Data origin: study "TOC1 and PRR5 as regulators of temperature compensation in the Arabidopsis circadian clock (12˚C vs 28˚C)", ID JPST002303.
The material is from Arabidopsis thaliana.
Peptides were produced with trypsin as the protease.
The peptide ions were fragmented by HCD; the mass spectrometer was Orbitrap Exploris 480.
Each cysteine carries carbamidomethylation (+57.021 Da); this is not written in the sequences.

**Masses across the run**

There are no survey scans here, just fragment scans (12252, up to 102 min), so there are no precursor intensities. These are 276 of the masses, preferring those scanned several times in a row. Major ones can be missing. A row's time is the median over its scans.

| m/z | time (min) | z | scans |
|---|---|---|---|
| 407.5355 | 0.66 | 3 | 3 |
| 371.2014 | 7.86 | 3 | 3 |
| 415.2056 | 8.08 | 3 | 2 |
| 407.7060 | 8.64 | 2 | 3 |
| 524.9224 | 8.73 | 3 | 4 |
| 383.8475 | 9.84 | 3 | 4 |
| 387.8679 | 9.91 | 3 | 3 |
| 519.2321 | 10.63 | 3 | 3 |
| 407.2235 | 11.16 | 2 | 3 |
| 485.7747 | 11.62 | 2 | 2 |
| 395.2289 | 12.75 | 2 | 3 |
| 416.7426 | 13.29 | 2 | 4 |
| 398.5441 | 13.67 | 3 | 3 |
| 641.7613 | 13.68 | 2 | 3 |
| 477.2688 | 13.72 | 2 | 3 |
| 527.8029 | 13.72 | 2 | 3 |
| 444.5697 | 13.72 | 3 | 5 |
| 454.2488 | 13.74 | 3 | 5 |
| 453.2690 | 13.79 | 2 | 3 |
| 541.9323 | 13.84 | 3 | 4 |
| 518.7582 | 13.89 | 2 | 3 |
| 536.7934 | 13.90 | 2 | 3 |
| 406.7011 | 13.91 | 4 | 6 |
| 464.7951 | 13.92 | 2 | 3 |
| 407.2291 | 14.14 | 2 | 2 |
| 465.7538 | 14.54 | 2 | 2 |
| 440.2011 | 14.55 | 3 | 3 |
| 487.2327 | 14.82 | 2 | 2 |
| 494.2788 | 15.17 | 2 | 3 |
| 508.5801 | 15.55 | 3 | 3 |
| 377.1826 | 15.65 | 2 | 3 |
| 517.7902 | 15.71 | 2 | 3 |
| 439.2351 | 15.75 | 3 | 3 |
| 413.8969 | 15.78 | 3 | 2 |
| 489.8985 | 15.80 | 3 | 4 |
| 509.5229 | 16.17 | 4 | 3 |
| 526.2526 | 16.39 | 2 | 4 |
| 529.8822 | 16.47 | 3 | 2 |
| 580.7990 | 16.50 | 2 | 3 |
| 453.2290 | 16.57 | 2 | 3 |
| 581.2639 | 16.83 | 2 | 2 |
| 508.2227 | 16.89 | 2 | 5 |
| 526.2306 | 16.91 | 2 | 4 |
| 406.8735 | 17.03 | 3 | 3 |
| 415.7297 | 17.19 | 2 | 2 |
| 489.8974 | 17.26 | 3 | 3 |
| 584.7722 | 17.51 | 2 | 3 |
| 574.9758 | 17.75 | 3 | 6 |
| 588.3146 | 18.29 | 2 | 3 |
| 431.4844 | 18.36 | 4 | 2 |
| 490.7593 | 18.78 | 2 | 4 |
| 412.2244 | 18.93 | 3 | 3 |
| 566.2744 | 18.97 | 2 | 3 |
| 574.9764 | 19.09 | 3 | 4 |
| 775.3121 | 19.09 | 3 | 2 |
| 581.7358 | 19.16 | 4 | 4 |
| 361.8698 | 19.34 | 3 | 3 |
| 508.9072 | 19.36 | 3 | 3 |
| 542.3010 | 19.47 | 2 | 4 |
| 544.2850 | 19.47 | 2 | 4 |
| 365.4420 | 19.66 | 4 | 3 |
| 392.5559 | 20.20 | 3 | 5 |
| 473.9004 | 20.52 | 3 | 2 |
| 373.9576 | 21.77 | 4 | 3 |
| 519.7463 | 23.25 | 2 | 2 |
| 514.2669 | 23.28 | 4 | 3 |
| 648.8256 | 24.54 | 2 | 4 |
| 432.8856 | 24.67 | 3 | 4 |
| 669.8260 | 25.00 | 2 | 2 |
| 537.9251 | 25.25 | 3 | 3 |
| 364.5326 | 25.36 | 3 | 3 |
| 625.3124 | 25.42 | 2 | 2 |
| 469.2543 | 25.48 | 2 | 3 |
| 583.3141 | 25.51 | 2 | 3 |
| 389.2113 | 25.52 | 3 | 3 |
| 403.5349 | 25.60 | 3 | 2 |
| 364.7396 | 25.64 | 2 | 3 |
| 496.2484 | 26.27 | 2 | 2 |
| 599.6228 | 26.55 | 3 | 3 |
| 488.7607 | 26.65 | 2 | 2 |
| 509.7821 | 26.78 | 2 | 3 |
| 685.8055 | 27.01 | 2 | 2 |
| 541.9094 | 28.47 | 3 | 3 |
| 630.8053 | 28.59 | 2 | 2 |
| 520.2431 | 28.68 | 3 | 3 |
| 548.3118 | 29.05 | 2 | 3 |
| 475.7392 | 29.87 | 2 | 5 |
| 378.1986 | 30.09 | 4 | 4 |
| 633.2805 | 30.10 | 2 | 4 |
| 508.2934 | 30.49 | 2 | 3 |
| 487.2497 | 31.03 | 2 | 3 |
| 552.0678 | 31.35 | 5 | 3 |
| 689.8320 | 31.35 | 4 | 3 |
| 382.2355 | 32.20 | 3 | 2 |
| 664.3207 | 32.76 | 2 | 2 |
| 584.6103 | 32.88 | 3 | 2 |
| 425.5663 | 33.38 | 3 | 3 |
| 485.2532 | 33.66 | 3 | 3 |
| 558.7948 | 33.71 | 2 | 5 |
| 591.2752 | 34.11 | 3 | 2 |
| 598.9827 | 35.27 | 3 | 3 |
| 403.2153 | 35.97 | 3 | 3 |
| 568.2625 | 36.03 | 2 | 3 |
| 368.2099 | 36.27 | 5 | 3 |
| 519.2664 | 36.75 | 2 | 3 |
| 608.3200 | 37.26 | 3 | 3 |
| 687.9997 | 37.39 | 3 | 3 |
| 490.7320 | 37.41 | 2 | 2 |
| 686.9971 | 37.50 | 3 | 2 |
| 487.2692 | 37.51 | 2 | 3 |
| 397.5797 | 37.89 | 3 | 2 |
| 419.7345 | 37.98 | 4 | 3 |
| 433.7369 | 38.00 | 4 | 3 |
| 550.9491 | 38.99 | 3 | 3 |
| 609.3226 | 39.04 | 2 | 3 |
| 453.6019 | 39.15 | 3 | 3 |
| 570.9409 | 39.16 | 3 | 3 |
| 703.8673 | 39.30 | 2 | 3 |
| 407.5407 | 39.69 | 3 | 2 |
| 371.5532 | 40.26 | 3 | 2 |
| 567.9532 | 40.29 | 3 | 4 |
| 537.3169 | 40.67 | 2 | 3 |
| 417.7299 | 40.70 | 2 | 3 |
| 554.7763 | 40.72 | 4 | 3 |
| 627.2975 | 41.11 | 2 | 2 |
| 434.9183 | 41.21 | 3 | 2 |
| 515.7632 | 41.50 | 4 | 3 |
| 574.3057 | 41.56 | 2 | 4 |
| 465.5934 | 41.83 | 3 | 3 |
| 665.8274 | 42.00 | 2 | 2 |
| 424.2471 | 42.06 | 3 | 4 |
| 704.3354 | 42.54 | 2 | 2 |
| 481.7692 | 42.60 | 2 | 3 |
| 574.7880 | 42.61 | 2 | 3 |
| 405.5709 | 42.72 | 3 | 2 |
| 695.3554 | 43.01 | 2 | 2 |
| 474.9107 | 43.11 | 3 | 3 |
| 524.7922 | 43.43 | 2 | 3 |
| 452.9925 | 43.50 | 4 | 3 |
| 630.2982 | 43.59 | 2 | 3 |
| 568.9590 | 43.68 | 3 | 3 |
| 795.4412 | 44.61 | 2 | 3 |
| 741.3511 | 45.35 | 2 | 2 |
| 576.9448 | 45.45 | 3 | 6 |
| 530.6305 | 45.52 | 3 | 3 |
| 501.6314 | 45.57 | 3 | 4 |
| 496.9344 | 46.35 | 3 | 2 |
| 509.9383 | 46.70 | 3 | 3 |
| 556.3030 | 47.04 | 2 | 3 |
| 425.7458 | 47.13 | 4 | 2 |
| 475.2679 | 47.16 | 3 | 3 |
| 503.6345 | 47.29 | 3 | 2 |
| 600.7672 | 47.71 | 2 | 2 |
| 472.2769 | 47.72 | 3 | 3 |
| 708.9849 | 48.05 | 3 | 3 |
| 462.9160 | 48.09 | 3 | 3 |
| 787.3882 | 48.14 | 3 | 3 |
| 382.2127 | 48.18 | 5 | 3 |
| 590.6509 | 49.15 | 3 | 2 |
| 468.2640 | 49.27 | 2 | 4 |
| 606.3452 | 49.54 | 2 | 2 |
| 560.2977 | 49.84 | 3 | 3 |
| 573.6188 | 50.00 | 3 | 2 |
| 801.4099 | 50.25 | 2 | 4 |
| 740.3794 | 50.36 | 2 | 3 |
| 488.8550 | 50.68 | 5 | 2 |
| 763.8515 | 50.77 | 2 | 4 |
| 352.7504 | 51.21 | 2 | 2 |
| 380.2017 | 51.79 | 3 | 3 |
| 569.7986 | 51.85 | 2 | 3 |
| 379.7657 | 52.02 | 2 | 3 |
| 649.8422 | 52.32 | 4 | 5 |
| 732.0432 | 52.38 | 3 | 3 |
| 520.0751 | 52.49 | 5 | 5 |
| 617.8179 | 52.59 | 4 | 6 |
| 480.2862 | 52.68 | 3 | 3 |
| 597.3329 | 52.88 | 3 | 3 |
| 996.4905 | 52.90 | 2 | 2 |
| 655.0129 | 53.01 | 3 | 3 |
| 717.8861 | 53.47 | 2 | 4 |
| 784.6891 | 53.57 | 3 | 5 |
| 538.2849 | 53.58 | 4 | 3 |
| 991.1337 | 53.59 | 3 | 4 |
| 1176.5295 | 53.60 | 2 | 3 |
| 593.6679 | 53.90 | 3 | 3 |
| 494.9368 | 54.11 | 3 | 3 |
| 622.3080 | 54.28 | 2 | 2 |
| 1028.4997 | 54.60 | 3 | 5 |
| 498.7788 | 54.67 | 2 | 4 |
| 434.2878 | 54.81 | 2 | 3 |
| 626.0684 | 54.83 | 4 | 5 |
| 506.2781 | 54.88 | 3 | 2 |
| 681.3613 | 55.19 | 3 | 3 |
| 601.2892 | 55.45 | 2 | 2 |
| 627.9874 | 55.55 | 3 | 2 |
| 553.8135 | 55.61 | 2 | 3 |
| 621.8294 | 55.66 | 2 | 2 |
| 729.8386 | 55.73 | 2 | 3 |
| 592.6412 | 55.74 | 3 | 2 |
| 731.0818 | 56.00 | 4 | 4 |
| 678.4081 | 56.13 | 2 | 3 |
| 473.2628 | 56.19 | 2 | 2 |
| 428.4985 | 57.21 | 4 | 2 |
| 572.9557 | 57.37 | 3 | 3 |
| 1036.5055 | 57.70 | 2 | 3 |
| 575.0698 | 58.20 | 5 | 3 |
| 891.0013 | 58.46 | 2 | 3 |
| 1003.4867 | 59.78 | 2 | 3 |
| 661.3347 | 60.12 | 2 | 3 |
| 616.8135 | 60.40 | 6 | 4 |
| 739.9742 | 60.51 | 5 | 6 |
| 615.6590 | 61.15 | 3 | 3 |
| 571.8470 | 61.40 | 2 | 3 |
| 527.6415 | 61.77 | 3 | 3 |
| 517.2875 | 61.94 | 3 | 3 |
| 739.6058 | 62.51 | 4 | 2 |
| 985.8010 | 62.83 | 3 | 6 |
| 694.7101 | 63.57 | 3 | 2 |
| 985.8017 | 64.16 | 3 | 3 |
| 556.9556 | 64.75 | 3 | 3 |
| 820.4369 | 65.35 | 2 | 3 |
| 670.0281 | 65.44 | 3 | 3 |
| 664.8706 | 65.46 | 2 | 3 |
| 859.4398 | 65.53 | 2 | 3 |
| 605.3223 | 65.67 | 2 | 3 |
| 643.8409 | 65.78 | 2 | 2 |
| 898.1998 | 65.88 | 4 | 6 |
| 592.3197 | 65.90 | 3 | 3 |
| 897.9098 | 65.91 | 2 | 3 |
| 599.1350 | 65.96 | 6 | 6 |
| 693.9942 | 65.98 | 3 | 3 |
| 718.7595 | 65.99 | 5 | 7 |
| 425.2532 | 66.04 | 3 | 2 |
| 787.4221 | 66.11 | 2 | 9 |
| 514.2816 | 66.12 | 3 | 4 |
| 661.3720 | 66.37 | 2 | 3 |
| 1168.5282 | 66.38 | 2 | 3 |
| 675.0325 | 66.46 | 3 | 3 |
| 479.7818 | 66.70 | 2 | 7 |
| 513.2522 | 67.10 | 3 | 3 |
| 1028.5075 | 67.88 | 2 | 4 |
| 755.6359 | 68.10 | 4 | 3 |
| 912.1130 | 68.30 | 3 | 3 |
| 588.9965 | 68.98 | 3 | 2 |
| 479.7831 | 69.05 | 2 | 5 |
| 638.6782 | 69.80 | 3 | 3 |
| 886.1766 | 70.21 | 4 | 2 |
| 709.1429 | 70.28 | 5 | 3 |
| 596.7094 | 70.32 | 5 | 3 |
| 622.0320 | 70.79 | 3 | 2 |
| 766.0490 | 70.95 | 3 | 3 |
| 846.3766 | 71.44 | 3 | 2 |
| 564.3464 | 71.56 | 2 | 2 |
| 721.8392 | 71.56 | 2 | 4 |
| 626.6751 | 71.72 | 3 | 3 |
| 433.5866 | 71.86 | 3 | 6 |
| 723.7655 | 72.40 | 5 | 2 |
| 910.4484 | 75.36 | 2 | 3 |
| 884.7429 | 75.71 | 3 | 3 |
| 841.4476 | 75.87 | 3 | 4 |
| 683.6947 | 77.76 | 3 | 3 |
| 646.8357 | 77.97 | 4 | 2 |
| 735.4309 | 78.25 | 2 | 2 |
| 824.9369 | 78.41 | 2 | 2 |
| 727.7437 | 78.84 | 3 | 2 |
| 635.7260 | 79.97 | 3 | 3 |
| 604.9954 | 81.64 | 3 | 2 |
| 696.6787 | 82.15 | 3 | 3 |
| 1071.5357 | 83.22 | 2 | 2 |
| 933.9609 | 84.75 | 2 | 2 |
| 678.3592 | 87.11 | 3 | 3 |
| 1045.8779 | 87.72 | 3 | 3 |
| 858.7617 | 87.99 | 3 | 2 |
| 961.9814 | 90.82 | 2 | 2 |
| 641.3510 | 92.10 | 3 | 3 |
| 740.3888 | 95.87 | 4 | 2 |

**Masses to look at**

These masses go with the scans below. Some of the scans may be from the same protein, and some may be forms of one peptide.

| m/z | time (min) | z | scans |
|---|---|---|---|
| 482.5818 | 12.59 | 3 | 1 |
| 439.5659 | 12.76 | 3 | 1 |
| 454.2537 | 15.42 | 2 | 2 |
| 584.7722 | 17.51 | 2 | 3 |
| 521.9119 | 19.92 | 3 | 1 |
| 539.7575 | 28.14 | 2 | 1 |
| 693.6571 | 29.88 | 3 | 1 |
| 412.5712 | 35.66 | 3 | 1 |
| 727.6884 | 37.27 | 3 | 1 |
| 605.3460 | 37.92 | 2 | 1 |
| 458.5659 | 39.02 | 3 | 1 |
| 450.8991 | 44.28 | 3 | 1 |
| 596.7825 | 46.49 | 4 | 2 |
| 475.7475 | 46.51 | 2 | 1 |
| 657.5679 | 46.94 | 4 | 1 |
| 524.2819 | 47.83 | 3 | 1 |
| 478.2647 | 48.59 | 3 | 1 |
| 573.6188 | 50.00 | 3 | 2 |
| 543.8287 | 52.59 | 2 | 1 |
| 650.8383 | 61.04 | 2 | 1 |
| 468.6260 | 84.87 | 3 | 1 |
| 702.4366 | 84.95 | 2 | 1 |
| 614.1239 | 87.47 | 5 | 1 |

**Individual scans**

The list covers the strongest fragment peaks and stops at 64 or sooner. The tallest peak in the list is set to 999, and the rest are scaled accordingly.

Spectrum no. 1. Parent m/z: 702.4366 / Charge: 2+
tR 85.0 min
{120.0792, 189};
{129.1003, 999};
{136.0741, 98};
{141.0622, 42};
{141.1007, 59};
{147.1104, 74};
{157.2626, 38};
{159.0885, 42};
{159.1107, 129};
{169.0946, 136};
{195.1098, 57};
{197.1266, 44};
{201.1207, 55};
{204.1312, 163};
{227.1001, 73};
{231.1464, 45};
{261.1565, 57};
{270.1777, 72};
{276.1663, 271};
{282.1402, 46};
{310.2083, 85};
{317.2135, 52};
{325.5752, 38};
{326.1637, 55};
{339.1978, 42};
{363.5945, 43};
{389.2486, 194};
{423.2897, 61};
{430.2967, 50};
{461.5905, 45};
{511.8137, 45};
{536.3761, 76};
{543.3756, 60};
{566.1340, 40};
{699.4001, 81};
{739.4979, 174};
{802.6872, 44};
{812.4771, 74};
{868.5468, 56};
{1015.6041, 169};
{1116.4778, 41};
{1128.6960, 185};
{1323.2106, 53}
Candidate: FKIFEPVLLLGK
Assignment confidence: 0.99
Source protein: Small ribosomal subunit protein uS9x (RPS16C, Q42340) (or a close relative)
What each peak is: 147.1104 y1; 204.1312 y2; 317.2135 y3; 430.2967 y4; 543.3756 y5; 739.4979 y7; 1015.6041 y9; 1128.6960 y10; 276.1663 b2; 389.2486 b3; 129.1003 y1-H2O; 310.2083 internal PVL; 326.1637 internal EPV; 423.2897 internal PVLL; 536.3761 internal PVLLL; 120.0792 immonium F

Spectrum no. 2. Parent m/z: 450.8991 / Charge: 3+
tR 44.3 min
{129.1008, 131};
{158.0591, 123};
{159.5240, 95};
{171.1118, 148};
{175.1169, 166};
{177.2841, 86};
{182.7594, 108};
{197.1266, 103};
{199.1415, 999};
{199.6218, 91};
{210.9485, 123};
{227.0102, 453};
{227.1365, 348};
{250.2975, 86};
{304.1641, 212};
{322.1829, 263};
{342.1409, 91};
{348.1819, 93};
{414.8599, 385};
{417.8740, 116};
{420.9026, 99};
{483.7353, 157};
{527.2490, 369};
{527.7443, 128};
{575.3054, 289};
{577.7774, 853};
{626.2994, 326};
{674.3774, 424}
Candidate: VPTSPFDREFR
Assignment confidence: 0.99
Source protein: Xyloglucan endotransglucosylase/hydrolase protein 31 (XTH31, P93046)
What each peak is: 175.1169 y1; 322.1829 y2; 304.1641 y4(2+); 483.7353 y7(2+); 527.2490 y8(2+); 577.7774 y9(2+); 626.2994 y10(2+); 197.1266 b2

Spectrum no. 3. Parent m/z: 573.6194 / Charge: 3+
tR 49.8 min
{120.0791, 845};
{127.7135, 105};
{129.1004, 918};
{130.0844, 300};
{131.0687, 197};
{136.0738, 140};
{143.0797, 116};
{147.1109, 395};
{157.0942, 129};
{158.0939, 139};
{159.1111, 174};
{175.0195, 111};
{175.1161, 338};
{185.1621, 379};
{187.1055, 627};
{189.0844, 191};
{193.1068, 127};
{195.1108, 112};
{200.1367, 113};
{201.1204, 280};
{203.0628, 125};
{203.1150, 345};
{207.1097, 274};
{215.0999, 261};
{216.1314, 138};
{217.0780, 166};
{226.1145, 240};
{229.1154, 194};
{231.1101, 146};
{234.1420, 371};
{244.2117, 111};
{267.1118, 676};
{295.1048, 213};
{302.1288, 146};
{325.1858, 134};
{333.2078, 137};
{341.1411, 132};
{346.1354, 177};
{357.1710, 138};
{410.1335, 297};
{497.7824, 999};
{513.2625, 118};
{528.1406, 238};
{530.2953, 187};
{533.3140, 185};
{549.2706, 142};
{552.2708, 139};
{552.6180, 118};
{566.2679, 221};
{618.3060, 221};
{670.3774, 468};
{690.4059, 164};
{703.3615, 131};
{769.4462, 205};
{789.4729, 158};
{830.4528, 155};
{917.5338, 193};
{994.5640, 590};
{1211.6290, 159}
Candidate: M(+15.99)FDVSEPQVHSIVSK
Assignment confidence: 0.99
Source protein: Eukaryotic translation initiation factor 3 subunit C (TIF3C1, O49160)
What each peak is: 147.1109 y1; 234.1420 y2; 333.2078 y3; 670.3774 y6; 769.4462 y7; 994.5640 y9; 497.7824 y9(2+); 295.1048 b2; 410.1335 b3; 129.1004 y1-H2O; 130.0844 y1-NH3; 216.1314 y2-H2O; 231.1101 b2-CH4SO; 346.1354 b3-CH4SO; 267.1118 a2; 302.1288 internal DVS; 325.1858 internal PQV; 549.2706 internal PQVHS; 120.0791 immonium F

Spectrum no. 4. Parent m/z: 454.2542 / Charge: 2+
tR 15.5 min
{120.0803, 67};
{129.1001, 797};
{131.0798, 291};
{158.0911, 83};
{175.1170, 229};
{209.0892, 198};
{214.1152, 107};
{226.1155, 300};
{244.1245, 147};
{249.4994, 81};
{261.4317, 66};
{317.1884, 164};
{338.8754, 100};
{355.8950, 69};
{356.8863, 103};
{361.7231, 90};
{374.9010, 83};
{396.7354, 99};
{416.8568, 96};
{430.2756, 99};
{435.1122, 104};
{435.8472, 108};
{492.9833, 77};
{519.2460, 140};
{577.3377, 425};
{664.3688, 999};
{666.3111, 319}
Candidate: DKSFIAAR
Assignment confidence: 0.99
Source protein: Asparagine synthetase [glutamine-hydrolyzing] 2 (ASN2, Q9LV77) (or a close relative)
What each peak is: 175.1170 y1; 317.1884 y3; 430.2756 y4; 577.3377 y5; 664.3688 y6; 396.7354 y7(2+); 244.1245 b2; 158.0911 y1-NH3; 226.1155 b2-H2O; 120.0803 immonium F

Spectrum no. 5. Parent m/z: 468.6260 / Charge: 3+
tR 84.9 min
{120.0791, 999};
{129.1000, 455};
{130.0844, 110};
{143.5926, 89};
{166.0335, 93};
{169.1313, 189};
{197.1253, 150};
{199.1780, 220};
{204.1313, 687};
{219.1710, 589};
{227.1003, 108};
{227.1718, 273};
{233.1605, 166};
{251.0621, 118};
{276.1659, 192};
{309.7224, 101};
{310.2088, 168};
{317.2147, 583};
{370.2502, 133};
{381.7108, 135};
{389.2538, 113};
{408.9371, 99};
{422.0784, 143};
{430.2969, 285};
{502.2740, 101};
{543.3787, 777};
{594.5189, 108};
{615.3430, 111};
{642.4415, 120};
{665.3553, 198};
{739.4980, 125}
Same neutral mass as scan 1, in a different charge state and at about the same time. The peaks in common include that scan's b2, b3, y2, y3, y4, y5 and y7.
Candidate: FKIFEPVLLLGK
Assignment confidence: 0.99
Source protein: Small ribosomal subunit protein uS9x (RPS16C, Q42340) (or a close relative)
What each peak is: 204.1313 y2; 317.2147 y3; 430.2969 y4; 543.3787 y5; 642.4415 y6; 739.4980 y7; 370.2502 y7(2+); 276.1659 b2; 389.2538 b3; 665.3553 b5; 381.7108 b6(2+); 129.1000 y1-H2O; 130.0844 y1-NH3; 169.1313 internal PV-CO; 197.1253 internal PV; 199.1780 internal LL-CO; 227.1003 internal EP; 227.1718 internal LL; 310.2088 internal PVL; 120.0791 immonium F

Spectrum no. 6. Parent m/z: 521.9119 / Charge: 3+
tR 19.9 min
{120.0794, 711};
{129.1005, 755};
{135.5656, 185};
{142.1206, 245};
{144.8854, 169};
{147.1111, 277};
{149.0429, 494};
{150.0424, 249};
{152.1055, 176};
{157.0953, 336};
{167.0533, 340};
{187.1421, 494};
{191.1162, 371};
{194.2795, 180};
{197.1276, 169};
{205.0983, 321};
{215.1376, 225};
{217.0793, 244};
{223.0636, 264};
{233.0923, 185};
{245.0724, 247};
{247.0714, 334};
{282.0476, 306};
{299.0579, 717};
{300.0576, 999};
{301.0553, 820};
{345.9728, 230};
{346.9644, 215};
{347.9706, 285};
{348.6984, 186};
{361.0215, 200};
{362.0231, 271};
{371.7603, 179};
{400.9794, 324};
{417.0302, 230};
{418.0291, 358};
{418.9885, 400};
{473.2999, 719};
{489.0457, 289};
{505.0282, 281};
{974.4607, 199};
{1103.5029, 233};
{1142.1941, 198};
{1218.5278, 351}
Candidate: LTMDEEDEQPTKK
Assignment confidence: 0.99
Source protein: non-specific serine/threonine protein kinase (AT9943_LOCUS7689, A0A7G2EDA2)
What each peak is: 147.1111 y1; 473.2999 y4; 974.4607 y8; 1103.5029 y9; 1218.5278 y10; 215.1376 b2; 129.1005 y1-H2O; 197.1276 b2-H2O; 187.1421 a2

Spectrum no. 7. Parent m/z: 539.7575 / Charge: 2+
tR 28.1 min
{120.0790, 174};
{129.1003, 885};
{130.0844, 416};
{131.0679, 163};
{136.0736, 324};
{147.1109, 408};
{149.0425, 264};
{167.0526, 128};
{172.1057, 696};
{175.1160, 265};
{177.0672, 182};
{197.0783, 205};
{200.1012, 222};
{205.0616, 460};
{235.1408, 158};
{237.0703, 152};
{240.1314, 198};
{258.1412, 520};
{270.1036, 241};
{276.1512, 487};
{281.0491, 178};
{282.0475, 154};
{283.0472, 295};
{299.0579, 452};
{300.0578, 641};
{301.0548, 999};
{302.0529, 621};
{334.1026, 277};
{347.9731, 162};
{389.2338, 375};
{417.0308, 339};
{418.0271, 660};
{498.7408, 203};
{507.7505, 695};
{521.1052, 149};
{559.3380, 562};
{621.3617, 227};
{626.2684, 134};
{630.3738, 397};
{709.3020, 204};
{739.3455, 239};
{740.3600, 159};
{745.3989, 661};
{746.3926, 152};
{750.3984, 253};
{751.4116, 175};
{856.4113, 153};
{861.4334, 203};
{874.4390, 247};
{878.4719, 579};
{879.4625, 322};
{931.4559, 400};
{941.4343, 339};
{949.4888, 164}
Candidate: M(+15.99)GEDAGLLEK
Assignment confidence: 0.99
Source protein: Uncharacterized protein (AN1_LOCUS15393, A0A654FEI1)
What each peak is: 147.1109 y1; 276.1512 y2; 389.2338 y3; 559.3380 y5; 630.3738 y6; 745.3989 y7; 874.4390 y8; 931.4559 y9; 205.0616 b2; 334.1026 b3; 129.1003 y1-H2O; 130.0844 y1-NH3; 258.1412 y2-H2O; 270.1036 b3-CH4SO; 626.2684 b7-CH4SO; 177.0672 a2; 507.7505 prec-CH4SO(2+)

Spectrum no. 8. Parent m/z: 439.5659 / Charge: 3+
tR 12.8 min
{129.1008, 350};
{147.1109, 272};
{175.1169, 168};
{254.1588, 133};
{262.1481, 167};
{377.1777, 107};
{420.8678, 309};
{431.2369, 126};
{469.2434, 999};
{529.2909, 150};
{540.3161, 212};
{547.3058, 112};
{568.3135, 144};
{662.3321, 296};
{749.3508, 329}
Candidate: RPTNVSDEGTLK
Assignment confidence: 0.99
Source protein: Uncharacterized protein (AN1_LOCUS15393, A0A654FEI1)
What each peak is: 147.1109 y1; 547.3058 y5; 662.3321 y6; 749.3508 y7; 254.1588 b2; 469.2434 b4; 568.3135 b5; 129.1008 y1-H2O; 529.2909 y5-H2O; 377.1777 b7-NH3(2+); 540.3161 a5

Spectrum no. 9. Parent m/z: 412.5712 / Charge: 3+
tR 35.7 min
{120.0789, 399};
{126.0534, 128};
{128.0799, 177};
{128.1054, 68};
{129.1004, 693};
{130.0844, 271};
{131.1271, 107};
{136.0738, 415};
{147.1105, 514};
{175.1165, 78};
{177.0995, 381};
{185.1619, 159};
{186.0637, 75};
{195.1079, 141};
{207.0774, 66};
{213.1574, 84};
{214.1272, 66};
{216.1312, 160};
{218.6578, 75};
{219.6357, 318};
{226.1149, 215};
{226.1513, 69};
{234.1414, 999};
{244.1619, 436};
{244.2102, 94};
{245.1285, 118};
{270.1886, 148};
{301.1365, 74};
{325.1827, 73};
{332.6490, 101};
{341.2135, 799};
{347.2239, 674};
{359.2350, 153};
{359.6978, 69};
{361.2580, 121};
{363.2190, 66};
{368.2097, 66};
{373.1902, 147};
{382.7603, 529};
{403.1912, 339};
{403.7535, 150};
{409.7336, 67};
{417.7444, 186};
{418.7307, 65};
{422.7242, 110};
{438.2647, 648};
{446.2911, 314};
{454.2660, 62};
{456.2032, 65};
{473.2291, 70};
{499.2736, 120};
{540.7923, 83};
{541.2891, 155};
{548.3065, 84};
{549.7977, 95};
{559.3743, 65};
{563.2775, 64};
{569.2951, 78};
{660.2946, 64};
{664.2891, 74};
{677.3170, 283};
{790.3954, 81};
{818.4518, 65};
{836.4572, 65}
Candidate: GFKETNLVISK
Assignment confidence: 0.99
Source protein: Large ribosomal subunit protein uL22c (rpl22, P56795)
What each peak is: 147.1105 y1; 234.1414 y2; 347.2239 y3; 446.2911 y4; 559.3743 y5; 563.2775 b5; 677.3170 b6; 790.3954 b7; 129.1004 y1-H2O; 130.0844 y1-NH3; 216.1312 y2-H2O; 660.2946 b6-NH3; 177.0995 a2; 473.2291 internal KETN; 120.0789 immonium F

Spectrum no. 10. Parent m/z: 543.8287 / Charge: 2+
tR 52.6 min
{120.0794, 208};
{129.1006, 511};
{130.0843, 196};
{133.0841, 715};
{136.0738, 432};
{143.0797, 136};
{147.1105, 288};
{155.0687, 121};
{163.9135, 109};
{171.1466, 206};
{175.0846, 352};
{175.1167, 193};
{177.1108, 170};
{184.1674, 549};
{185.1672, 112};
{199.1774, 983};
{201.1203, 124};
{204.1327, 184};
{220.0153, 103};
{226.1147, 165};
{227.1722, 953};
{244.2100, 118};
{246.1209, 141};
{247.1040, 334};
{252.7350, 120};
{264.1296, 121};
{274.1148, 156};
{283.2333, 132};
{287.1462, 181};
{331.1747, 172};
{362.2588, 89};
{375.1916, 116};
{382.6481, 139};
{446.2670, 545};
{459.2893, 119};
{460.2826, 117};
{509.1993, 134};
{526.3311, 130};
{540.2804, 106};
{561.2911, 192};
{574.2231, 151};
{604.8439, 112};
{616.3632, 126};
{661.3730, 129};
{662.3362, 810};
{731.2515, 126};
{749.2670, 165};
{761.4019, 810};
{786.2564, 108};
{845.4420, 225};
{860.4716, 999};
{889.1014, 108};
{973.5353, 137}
Candidate: LLVVTDGTLR
Assignment confidence: 0.99
Source protein: Fructokinase-like 1, chloroplastic (FLN1, Q9M394)
What each peak is: 175.1167 y1; 446.2670 y4; 561.2911 y5; 662.3362 y6; 761.4019 y7; 860.4716 y8; 227.1722 b2; 199.1774 a2

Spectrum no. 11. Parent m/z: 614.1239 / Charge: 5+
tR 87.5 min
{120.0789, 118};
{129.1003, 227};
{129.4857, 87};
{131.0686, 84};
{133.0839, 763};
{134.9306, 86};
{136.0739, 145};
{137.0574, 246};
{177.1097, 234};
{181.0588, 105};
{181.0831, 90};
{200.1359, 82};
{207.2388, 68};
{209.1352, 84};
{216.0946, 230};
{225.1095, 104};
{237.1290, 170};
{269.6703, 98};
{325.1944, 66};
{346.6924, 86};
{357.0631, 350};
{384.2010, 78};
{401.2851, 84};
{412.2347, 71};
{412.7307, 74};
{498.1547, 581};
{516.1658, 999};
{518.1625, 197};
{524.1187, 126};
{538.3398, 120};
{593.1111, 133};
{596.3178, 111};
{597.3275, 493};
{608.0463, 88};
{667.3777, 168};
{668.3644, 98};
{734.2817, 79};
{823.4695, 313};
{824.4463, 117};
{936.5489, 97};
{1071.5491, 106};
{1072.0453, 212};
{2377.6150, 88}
Candidate: SQQVFVHVPTEIAAHEVEEIGVEHLLR
Assignment confidence: 0.90
Source protein: 26S proteasome non-ATPase regulatory subunit 7 homolog B (RPN8B, Q9C774)
What each peak is: 401.2851 y3; 538.3398 y4; 269.6703 y4(2+); 667.3777 y5; 823.4695 y7; 412.2347 y7(2+); 936.5489 y8; 1071.5491 y19(2+); 216.0946 b2; 120.0789 immonium F; 1072.0453 y19(2+) isotope

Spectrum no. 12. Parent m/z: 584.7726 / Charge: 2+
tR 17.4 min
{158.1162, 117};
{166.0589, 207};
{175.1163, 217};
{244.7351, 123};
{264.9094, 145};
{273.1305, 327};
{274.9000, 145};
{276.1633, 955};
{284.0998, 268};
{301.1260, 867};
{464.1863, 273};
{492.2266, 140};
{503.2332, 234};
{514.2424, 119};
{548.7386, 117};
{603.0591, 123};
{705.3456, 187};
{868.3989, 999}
Candidate: YHYNVTDTR
Assignment confidence: 0.99
Source protein: non-specific serine/threonine protein kinase (AT9943_LOCUS7689, A0A7G2EDA2)
What each peak is: 175.1163 y1; 276.1633 y2; 492.2266 y4; 705.3456 y6; 868.3989 y7; 503.2332 y8(2+); 301.1260 b2; 464.1863 b3; 273.1305 a2

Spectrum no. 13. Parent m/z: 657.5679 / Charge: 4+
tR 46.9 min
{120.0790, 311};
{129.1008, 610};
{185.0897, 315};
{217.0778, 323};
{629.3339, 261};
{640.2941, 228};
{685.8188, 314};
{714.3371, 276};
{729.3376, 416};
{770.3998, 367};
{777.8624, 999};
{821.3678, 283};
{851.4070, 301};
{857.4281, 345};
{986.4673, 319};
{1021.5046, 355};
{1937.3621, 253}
Candidate: SRLGNELSESPSFSDGLHSSEHVR
Assignment confidence: 0.60
Lower-ranked matches: anything else (confidence 0.40)
Source protein: Uncharacterized protein (AN1_LOCUS15393, A0A654FEI1), if the peptide is right
What each peak is: 851.4070 y7; 1021.5046 y9; 685.8188 y12(2+); 729.3376 y13(2+); 777.8624 y14(2+); 821.3678 y15(2+); 770.3998 b7; 640.2941 b6-NH3; 185.0897 internal SP; 120.0790 immonium F

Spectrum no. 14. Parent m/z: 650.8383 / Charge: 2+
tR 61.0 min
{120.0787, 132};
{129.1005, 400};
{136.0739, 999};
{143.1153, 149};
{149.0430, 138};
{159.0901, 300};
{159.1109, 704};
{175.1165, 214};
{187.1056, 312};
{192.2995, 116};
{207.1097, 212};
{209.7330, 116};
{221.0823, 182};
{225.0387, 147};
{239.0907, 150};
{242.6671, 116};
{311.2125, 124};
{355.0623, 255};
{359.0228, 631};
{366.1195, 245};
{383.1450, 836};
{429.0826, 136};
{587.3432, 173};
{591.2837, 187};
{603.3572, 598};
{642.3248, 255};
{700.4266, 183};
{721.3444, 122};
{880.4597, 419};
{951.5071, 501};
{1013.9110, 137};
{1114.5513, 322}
Candidate: SVYANYPAFIR
Assignment confidence: 0.99
Source protein: Exocyst complex component EXO84B (EXO84B, Q9LTB0)
What each peak is: 175.1165 y1; 603.3572 y5; 880.4597 y7; 951.5071 y8; 1114.5513 y9; 187.1056 b2; 159.1109 a2; 642.3248 prec-NH3(2+); 120.0787 immonium F; 136.0739 immonium Y

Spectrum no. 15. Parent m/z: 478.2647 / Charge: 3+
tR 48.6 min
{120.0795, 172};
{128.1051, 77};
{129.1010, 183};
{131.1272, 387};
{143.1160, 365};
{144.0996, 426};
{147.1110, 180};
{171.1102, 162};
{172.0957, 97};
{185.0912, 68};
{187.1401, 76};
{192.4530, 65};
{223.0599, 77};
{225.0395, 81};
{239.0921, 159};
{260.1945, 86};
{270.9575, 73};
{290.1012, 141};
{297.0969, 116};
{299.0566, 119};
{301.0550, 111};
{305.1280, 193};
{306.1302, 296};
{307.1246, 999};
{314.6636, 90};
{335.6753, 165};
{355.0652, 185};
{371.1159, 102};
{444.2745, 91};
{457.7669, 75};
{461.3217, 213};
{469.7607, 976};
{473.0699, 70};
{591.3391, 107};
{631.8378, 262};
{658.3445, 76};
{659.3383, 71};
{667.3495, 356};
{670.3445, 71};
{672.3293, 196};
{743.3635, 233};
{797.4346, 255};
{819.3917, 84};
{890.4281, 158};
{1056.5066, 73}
Candidate: VATLRGEDFPSLK
Assignment confidence: 0.99
Source protein: Uncharacterized protein (AN1_LOCUS15393, A0A654FEI1)
What each peak is: 147.1110 y1; 260.1945 y2; 444.2745 y4; 591.3391 y5; 631.8378 y11(2+); 667.3495 y12(2+); 171.1102 b2; 129.1010 y1-H2O; 658.3445 y12-H2O(2+); 143.1160 a2; 120.0795 immonium F

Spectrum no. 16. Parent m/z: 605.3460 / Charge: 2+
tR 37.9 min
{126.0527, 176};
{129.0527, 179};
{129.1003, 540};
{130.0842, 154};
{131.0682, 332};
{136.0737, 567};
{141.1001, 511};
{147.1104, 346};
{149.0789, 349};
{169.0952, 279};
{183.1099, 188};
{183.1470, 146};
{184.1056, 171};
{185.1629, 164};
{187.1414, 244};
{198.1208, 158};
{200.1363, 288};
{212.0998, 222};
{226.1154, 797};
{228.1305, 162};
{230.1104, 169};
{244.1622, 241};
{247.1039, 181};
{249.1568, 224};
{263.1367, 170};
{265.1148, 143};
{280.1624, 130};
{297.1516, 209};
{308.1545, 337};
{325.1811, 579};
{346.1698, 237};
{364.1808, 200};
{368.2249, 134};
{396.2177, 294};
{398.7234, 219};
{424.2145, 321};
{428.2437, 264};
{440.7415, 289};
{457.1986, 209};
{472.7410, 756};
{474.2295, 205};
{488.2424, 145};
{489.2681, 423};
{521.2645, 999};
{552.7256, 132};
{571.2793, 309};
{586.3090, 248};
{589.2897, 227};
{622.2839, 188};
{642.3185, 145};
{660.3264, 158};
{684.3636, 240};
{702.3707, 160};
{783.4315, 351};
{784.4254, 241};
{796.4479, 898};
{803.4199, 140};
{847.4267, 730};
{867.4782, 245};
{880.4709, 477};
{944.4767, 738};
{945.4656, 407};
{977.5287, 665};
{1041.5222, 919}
Candidate: QTLAPIGTPSPK
Assignment confidence: 0.99
Source protein: Uncharacterized protein (AN1_LOCUS15393, A0A654FEI1)
What each peak is: 147.1104 y1; 244.1622 y2; 428.2437 y4; 586.3090 y6; 796.4479 y8; 398.7234 y8(2+); 867.4782 y9; 230.1104 b2; 129.1003 y1-H2O; 130.0842 y1-NH3; 212.0998 b2-H2O; 325.1811 b3-H2O; 396.2177 b4-H2O

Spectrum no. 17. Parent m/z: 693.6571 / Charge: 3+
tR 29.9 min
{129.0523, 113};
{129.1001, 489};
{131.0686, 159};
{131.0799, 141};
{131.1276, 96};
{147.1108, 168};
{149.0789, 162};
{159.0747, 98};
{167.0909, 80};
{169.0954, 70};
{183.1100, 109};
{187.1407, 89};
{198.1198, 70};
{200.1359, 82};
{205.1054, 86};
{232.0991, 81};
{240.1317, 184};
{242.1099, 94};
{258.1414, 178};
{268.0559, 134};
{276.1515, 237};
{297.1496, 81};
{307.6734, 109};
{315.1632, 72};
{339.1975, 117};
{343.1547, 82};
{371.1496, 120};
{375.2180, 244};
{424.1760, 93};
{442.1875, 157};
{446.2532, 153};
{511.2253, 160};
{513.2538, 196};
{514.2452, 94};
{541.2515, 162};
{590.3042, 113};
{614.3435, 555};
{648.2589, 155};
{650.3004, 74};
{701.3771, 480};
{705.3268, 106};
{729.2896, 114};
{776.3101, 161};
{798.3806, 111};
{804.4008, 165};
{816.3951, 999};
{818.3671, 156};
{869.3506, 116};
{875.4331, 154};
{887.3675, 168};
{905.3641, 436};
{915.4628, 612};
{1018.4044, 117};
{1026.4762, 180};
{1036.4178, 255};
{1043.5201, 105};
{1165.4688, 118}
Candidate: ASTEKEGDSMQVDSPAAVEK
Assignment confidence: 0.99
Source protein: 26S proteasome non-ATPase regulatory subunit 1 homolog A (RPN2A, O48844)
What each peak is: 147.1108 y1; 276.1515 y2; 375.2180 y3; 446.2532 y4; 614.3435 y6; 307.6734 y6(2+); 701.3771 y7; 816.3951 y8; 915.4628 y9; 1043.5201 y10; 159.0747 b2; 905.3641 b9; 1036.4178 b10; 129.1001 y1-H2O; 258.1414 y2-H2O; 798.3806 y8-H2O; 1026.4762 y10-NH3; 513.2538 y10-H2O(2+); 242.1099 b3-H2O; 371.1496 b4-H2O; 343.1547 b7-H2O(2+); 887.3675 b9-H2O; 1018.4044 b10-H2O; 131.0799 a2; 169.0954 internal PA; 240.1317 internal PAA; 297.1496 internal KEG-H2O; 315.1632 internal KEG; 339.1975 internal PAAV

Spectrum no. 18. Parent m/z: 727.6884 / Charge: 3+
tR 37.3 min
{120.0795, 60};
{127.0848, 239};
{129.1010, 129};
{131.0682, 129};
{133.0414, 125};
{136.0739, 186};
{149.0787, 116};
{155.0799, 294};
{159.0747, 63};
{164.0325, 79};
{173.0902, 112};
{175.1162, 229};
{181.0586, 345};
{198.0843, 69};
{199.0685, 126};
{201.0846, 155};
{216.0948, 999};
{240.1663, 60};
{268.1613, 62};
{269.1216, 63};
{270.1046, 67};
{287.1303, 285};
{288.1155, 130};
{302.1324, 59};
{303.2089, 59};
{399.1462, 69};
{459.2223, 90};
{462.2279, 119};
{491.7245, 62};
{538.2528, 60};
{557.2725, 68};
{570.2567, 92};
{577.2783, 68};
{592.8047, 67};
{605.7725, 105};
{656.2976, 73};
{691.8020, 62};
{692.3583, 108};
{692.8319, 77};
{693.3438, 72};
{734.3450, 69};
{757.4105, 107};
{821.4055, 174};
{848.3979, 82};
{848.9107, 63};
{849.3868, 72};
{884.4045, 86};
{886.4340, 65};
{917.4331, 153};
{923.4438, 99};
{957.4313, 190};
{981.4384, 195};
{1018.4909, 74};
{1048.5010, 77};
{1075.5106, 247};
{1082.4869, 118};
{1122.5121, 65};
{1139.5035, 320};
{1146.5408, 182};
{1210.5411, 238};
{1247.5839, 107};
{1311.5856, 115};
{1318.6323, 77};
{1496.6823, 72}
Candidate: GPIFAFGPHHDAGATQSQSQK
Assignment confidence: 0.60
Lower-ranked matches: anything else (confidence 0.40)
Source protein: Uncharacterized protein (AN1_LOCUS15393, A0A654FEI1), if the peptide is right
What each peak is: 577.2783 y5; 848.3979 y16(2+); 957.4313 y18(2+); 155.0799 b2; 268.1613 b3; 1247.5839 b12; 129.1010 y1-H2O; 173.0902 y3-NH3(2+); 917.4331 y9-NH3; 459.2223 y9-NH3(2+); 127.0848 a2; 240.1663 a3; 120.0795 immonium F
Probable second peptide in the scan: SQAETGEIKGHYLNATAGTCEEM(+15.99)IKR (4+, m/z 728.35): 175.1162 y1; 216.0948 b2; 287.1303 b3; 303.2089 y2; 821.4055 y6; 981.4384 y7; 1082.4869 y8; 1139.5035 y9; 1210.5411 y10; 1311.5856 y11

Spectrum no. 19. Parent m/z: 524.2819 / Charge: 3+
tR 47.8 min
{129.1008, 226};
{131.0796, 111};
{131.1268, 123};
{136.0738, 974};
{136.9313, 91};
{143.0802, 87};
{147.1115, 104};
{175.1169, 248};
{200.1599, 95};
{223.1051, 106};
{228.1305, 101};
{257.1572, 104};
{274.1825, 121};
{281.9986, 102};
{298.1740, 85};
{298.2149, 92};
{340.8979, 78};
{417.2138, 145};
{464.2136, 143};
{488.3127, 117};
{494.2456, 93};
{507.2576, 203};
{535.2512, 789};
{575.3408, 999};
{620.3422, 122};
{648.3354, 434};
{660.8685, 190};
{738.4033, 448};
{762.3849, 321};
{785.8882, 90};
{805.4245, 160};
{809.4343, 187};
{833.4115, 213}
Candidate: RYSGALNAYSTIVR
Assignment confidence: 0.99
Source protein: Mitochondrial uncoupling protein 1 (PUMP1, O81845)
What each peak is: 175.1169 y1; 274.1825 y2; 488.3127 y4; 575.3408 y5; 738.4033 y6; 809.4343 y7; 464.2136 b4; 535.2512 b5; 648.3354 b6; 762.3849 b7; 833.4115 b8; 417.2138 b8(2+); 257.1572 y2-NH3; 507.2576 a5; 620.3422 a6; 805.4245 a8; 228.1305 internal LN; 136.0738 immonium Y

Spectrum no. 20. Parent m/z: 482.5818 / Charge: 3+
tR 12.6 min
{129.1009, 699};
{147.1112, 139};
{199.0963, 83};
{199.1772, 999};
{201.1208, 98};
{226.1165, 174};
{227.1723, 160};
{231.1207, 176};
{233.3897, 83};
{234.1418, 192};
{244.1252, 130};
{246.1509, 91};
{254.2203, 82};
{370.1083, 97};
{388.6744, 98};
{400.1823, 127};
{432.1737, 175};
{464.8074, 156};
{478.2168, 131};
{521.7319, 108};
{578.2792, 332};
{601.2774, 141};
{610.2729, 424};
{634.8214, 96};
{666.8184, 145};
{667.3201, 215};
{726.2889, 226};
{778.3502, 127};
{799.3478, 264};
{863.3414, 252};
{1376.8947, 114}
Candidate: IILDKHEDTM(+15.99)SK
Assignment confidence: 0.99
Source protein: 26S proteasome non-ATPase regulatory subunit 1 homolog A (RPN2A, O48844) (or a close relative)
What each peak is: 147.1112 y1; 234.1418 y2; 726.2889 y6; 863.3414 y7; 432.1737 y7(2+); 610.2729 y10(2+); 666.8184 y11(2+); 227.1723 b2; 129.1009 y1-H2O; 799.3478 y7-CH4SO; 578.2792 y10-CH4SO(2+); 601.2774 y10-H2O(2+); 634.8214 y11-CH4SO(2+); 199.1772 a2; 244.1252 internal DK; 667.3201 y11(2+) isotope

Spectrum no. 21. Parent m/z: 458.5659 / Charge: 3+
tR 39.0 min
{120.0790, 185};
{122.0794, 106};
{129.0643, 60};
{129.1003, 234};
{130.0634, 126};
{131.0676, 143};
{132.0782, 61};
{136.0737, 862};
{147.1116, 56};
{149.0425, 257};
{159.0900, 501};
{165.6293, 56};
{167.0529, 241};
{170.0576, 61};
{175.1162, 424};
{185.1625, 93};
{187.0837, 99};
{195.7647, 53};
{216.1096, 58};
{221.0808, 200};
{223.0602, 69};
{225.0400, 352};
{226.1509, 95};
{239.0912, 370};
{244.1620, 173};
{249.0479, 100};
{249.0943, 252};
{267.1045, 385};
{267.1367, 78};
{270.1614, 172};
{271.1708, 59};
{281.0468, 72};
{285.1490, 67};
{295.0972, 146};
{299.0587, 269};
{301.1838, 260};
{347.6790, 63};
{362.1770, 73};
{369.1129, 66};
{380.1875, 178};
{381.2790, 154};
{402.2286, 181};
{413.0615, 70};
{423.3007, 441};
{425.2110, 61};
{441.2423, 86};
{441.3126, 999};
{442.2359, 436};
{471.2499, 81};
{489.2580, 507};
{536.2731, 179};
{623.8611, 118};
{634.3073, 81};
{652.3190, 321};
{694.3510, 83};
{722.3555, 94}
Candidate: EHIVGWYSTGPK
Assignment confidence: 0.99
Source protein: 26S proteasome non-ATPase regulatory subunit 7 homolog B (RPN8B, Q9C774)
What each peak is: 147.1116 y1; 244.1620 y2; 301.1838 y3; 402.2286 y4; 489.2580 y5; 652.3190 y6; 267.1045 b2; 380.1875 b3; 536.2731 b5; 722.3555 b6; 129.1003 y1-H2O; 226.1509 y2-H2O; 471.2499 y5-H2O; 634.3073 y6-H2O; 249.0943 b2-H2O; 362.1770 b3-H2O; 136.0737 immonium Y; 159.0900 immonium W

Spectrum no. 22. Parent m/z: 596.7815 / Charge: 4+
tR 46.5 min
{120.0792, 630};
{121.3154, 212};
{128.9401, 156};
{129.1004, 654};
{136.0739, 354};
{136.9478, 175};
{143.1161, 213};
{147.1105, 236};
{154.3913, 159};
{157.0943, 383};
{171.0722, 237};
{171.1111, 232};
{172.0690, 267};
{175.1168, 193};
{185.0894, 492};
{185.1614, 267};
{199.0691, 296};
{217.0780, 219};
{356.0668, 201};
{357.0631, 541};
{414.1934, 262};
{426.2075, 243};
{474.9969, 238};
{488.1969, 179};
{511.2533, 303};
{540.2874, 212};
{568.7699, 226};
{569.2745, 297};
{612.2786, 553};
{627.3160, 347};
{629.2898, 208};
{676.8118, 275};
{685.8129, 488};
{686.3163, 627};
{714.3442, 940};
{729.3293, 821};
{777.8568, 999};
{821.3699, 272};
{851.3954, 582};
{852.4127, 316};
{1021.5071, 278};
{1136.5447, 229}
Candidate: LGNELSESPSFSDGLHSSEHVR
Assignment confidence: 0.99
Source protein: Uncharacterized protein (AN1_LOCUS15393, A0A654FEI1)
What each peak is: 175.1168 y1; 540.2874 y4; 627.3160 y5; 714.3442 y6; 851.3954 y7; 426.2075 y7(2+); 1021.5071 y9; 511.2533 y9(2+); 1136.5447 y10; 568.7699 y10(2+); 612.2786 y11(2+); 685.8129 y12(2+); 729.3293 y13(2+); 777.8568 y14(2+); 821.3699 y15(2+); 171.1111 b2; 414.1934 b4; 676.8118 y12-H2O(2+); 143.1161 a2; 157.0943 internal SP-CO; 172.0690 internal GN; 185.0894 internal SP; 199.0691 internal SE-H2O; 217.0780 internal SE; 120.0792 immonium F; 569.2745 y10(2+) isotope; 686.3163 y12(2+) isotope

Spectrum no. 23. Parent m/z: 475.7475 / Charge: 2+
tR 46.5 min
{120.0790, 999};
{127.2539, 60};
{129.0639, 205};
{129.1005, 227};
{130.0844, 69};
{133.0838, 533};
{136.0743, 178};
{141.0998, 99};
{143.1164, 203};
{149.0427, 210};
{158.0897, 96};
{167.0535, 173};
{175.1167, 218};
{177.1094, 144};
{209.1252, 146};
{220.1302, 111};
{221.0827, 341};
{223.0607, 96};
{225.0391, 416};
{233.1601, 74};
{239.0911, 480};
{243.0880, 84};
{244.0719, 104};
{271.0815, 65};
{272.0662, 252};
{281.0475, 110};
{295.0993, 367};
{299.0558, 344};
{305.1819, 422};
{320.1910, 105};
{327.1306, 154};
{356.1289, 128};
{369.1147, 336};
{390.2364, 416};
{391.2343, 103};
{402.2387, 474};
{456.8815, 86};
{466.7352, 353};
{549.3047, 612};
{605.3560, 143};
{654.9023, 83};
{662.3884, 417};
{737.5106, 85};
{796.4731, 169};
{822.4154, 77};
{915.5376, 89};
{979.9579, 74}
Candidate: QCLFGGLR
Assignment confidence: 0.99
Source protein: Mitochondrial uncoupling protein 1 (PUMP1, O81845)
What each peak is: 175.1167 y1; 402.2387 y4; 549.3047 y5; 662.3884 y6; 822.4154 y7; 158.0897 y1-NH3; 271.0815 b2-H2O; 272.0662 b2-NH3; 466.7352 prec-H2O(2+); 120.0790 immonium F

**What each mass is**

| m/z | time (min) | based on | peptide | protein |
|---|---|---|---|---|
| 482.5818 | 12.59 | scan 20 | IILDKHEDTM(+15.99)SK | RPN2A (or a close relative) |
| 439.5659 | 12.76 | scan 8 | RPTNVSDEGTLK | Uncharacterized protein (A0A654FEI1) |
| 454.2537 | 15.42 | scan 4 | DKSFIAAR | ASN2 (or a close relative) |
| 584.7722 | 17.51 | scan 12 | YHYNVTDTR | non-specific serine/threonine protein kinase (A0A7G2EDA2) |
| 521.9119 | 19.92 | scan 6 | LTMDEEDEQPTKK | non-specific serine/threonine protein kinase (A0A7G2EDA2) |
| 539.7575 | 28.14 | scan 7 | M(+15.99)GEDAGLLEK | Uncharacterized protein (A0A654FEI1) |
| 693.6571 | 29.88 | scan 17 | ASTEKEGDSMQVDSPAAVEK | RPN2A |
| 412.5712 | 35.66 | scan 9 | GFKETNLVISK | rpl22 |
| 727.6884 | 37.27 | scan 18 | GPIFAFGPHHDAGATQSQSQK (uncertain) | Uncharacterized protein (A0A654FEI1), if the peptide is right |
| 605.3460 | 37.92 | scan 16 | QTLAPIGTPSPK | Uncharacterized protein (A0A654FEI1) |
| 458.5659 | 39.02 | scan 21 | EHIVGWYSTGPK | RPN8B |
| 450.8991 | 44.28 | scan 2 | VPTSPFDREFR | XTH31 |
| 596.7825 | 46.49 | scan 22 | LGNELSESPSFSDGLHSSEHVR | Uncharacterized protein (A0A654FEI1) |
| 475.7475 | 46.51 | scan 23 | QCLFGGLR | PUMP1 |
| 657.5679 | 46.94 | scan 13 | SRLGNELSESPSFSDGLHSSEHVR (uncertain) | Uncharacterized protein (A0A654FEI1), if the peptide is right |
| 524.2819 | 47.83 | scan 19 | RYSGALNAYSTIVR | PUMP1 |
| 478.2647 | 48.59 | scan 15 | VATLRGEDFPSLK | Uncharacterized protein (A0A654FEI1) |
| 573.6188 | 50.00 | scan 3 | M(+15.99)FDVSEPQVHSIVSK | TIF3C1 |
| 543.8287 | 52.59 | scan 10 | LLVVTDGTLR | FLN1 |
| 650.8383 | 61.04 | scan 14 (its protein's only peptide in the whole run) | SVYANYPAFIR | EXO84B (rests on one peptide) |
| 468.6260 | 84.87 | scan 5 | FKIFEPVLLLGK | RPS16C (or a close relative) |
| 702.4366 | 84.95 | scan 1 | FKIFEPVLLLGK | RPS16C (or a close relative) |
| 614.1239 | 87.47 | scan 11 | SQQVFVHVPTEIAAHEVEEIGVEHLLR | RPN8B |

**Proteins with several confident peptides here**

- Scans 6 and 12: 2 peptides of non-specific serine/threonine protein kinase (AT9943_LOCUS7689, A0A7G2EDA2). These scans cover residues 460-472 and 496-504 of its 718 residues.
- Scans 7, 8, 15, 16 and 22: 5 peptides of Uncharacterized protein (AN1_LOCUS15393, A0A654FEI1). These scans cover residues 165-177, 234-255, 930-939, 1287-1298 and 1575-1586 of its 2212 residues. Scans 13 and 18 may belong here too.
- Scans 11 and 21: 2 peptides of 26S proteasome non-ATPase regulatory subunit 7 homolog B (RPN8B, Q9C774). These scans cover residues 96-107 and 159-185 of its 310 residues.
- Scans 17 and 20: 2 peptides of 26S proteasome non-ATPase regulatory subunit 1 homolog A (RPN2A, O48844). These scans cover residues 726-737 and 883-902 of its 1004 residues. 1 of the peptides could also come from a close relative.
- Scans 19 and 23: 2 peptides of Mitochondrial uncoupling protein 1 (PUMP1, O81845). These scans cover residues 85-92 and 155-168 of its 306 residues.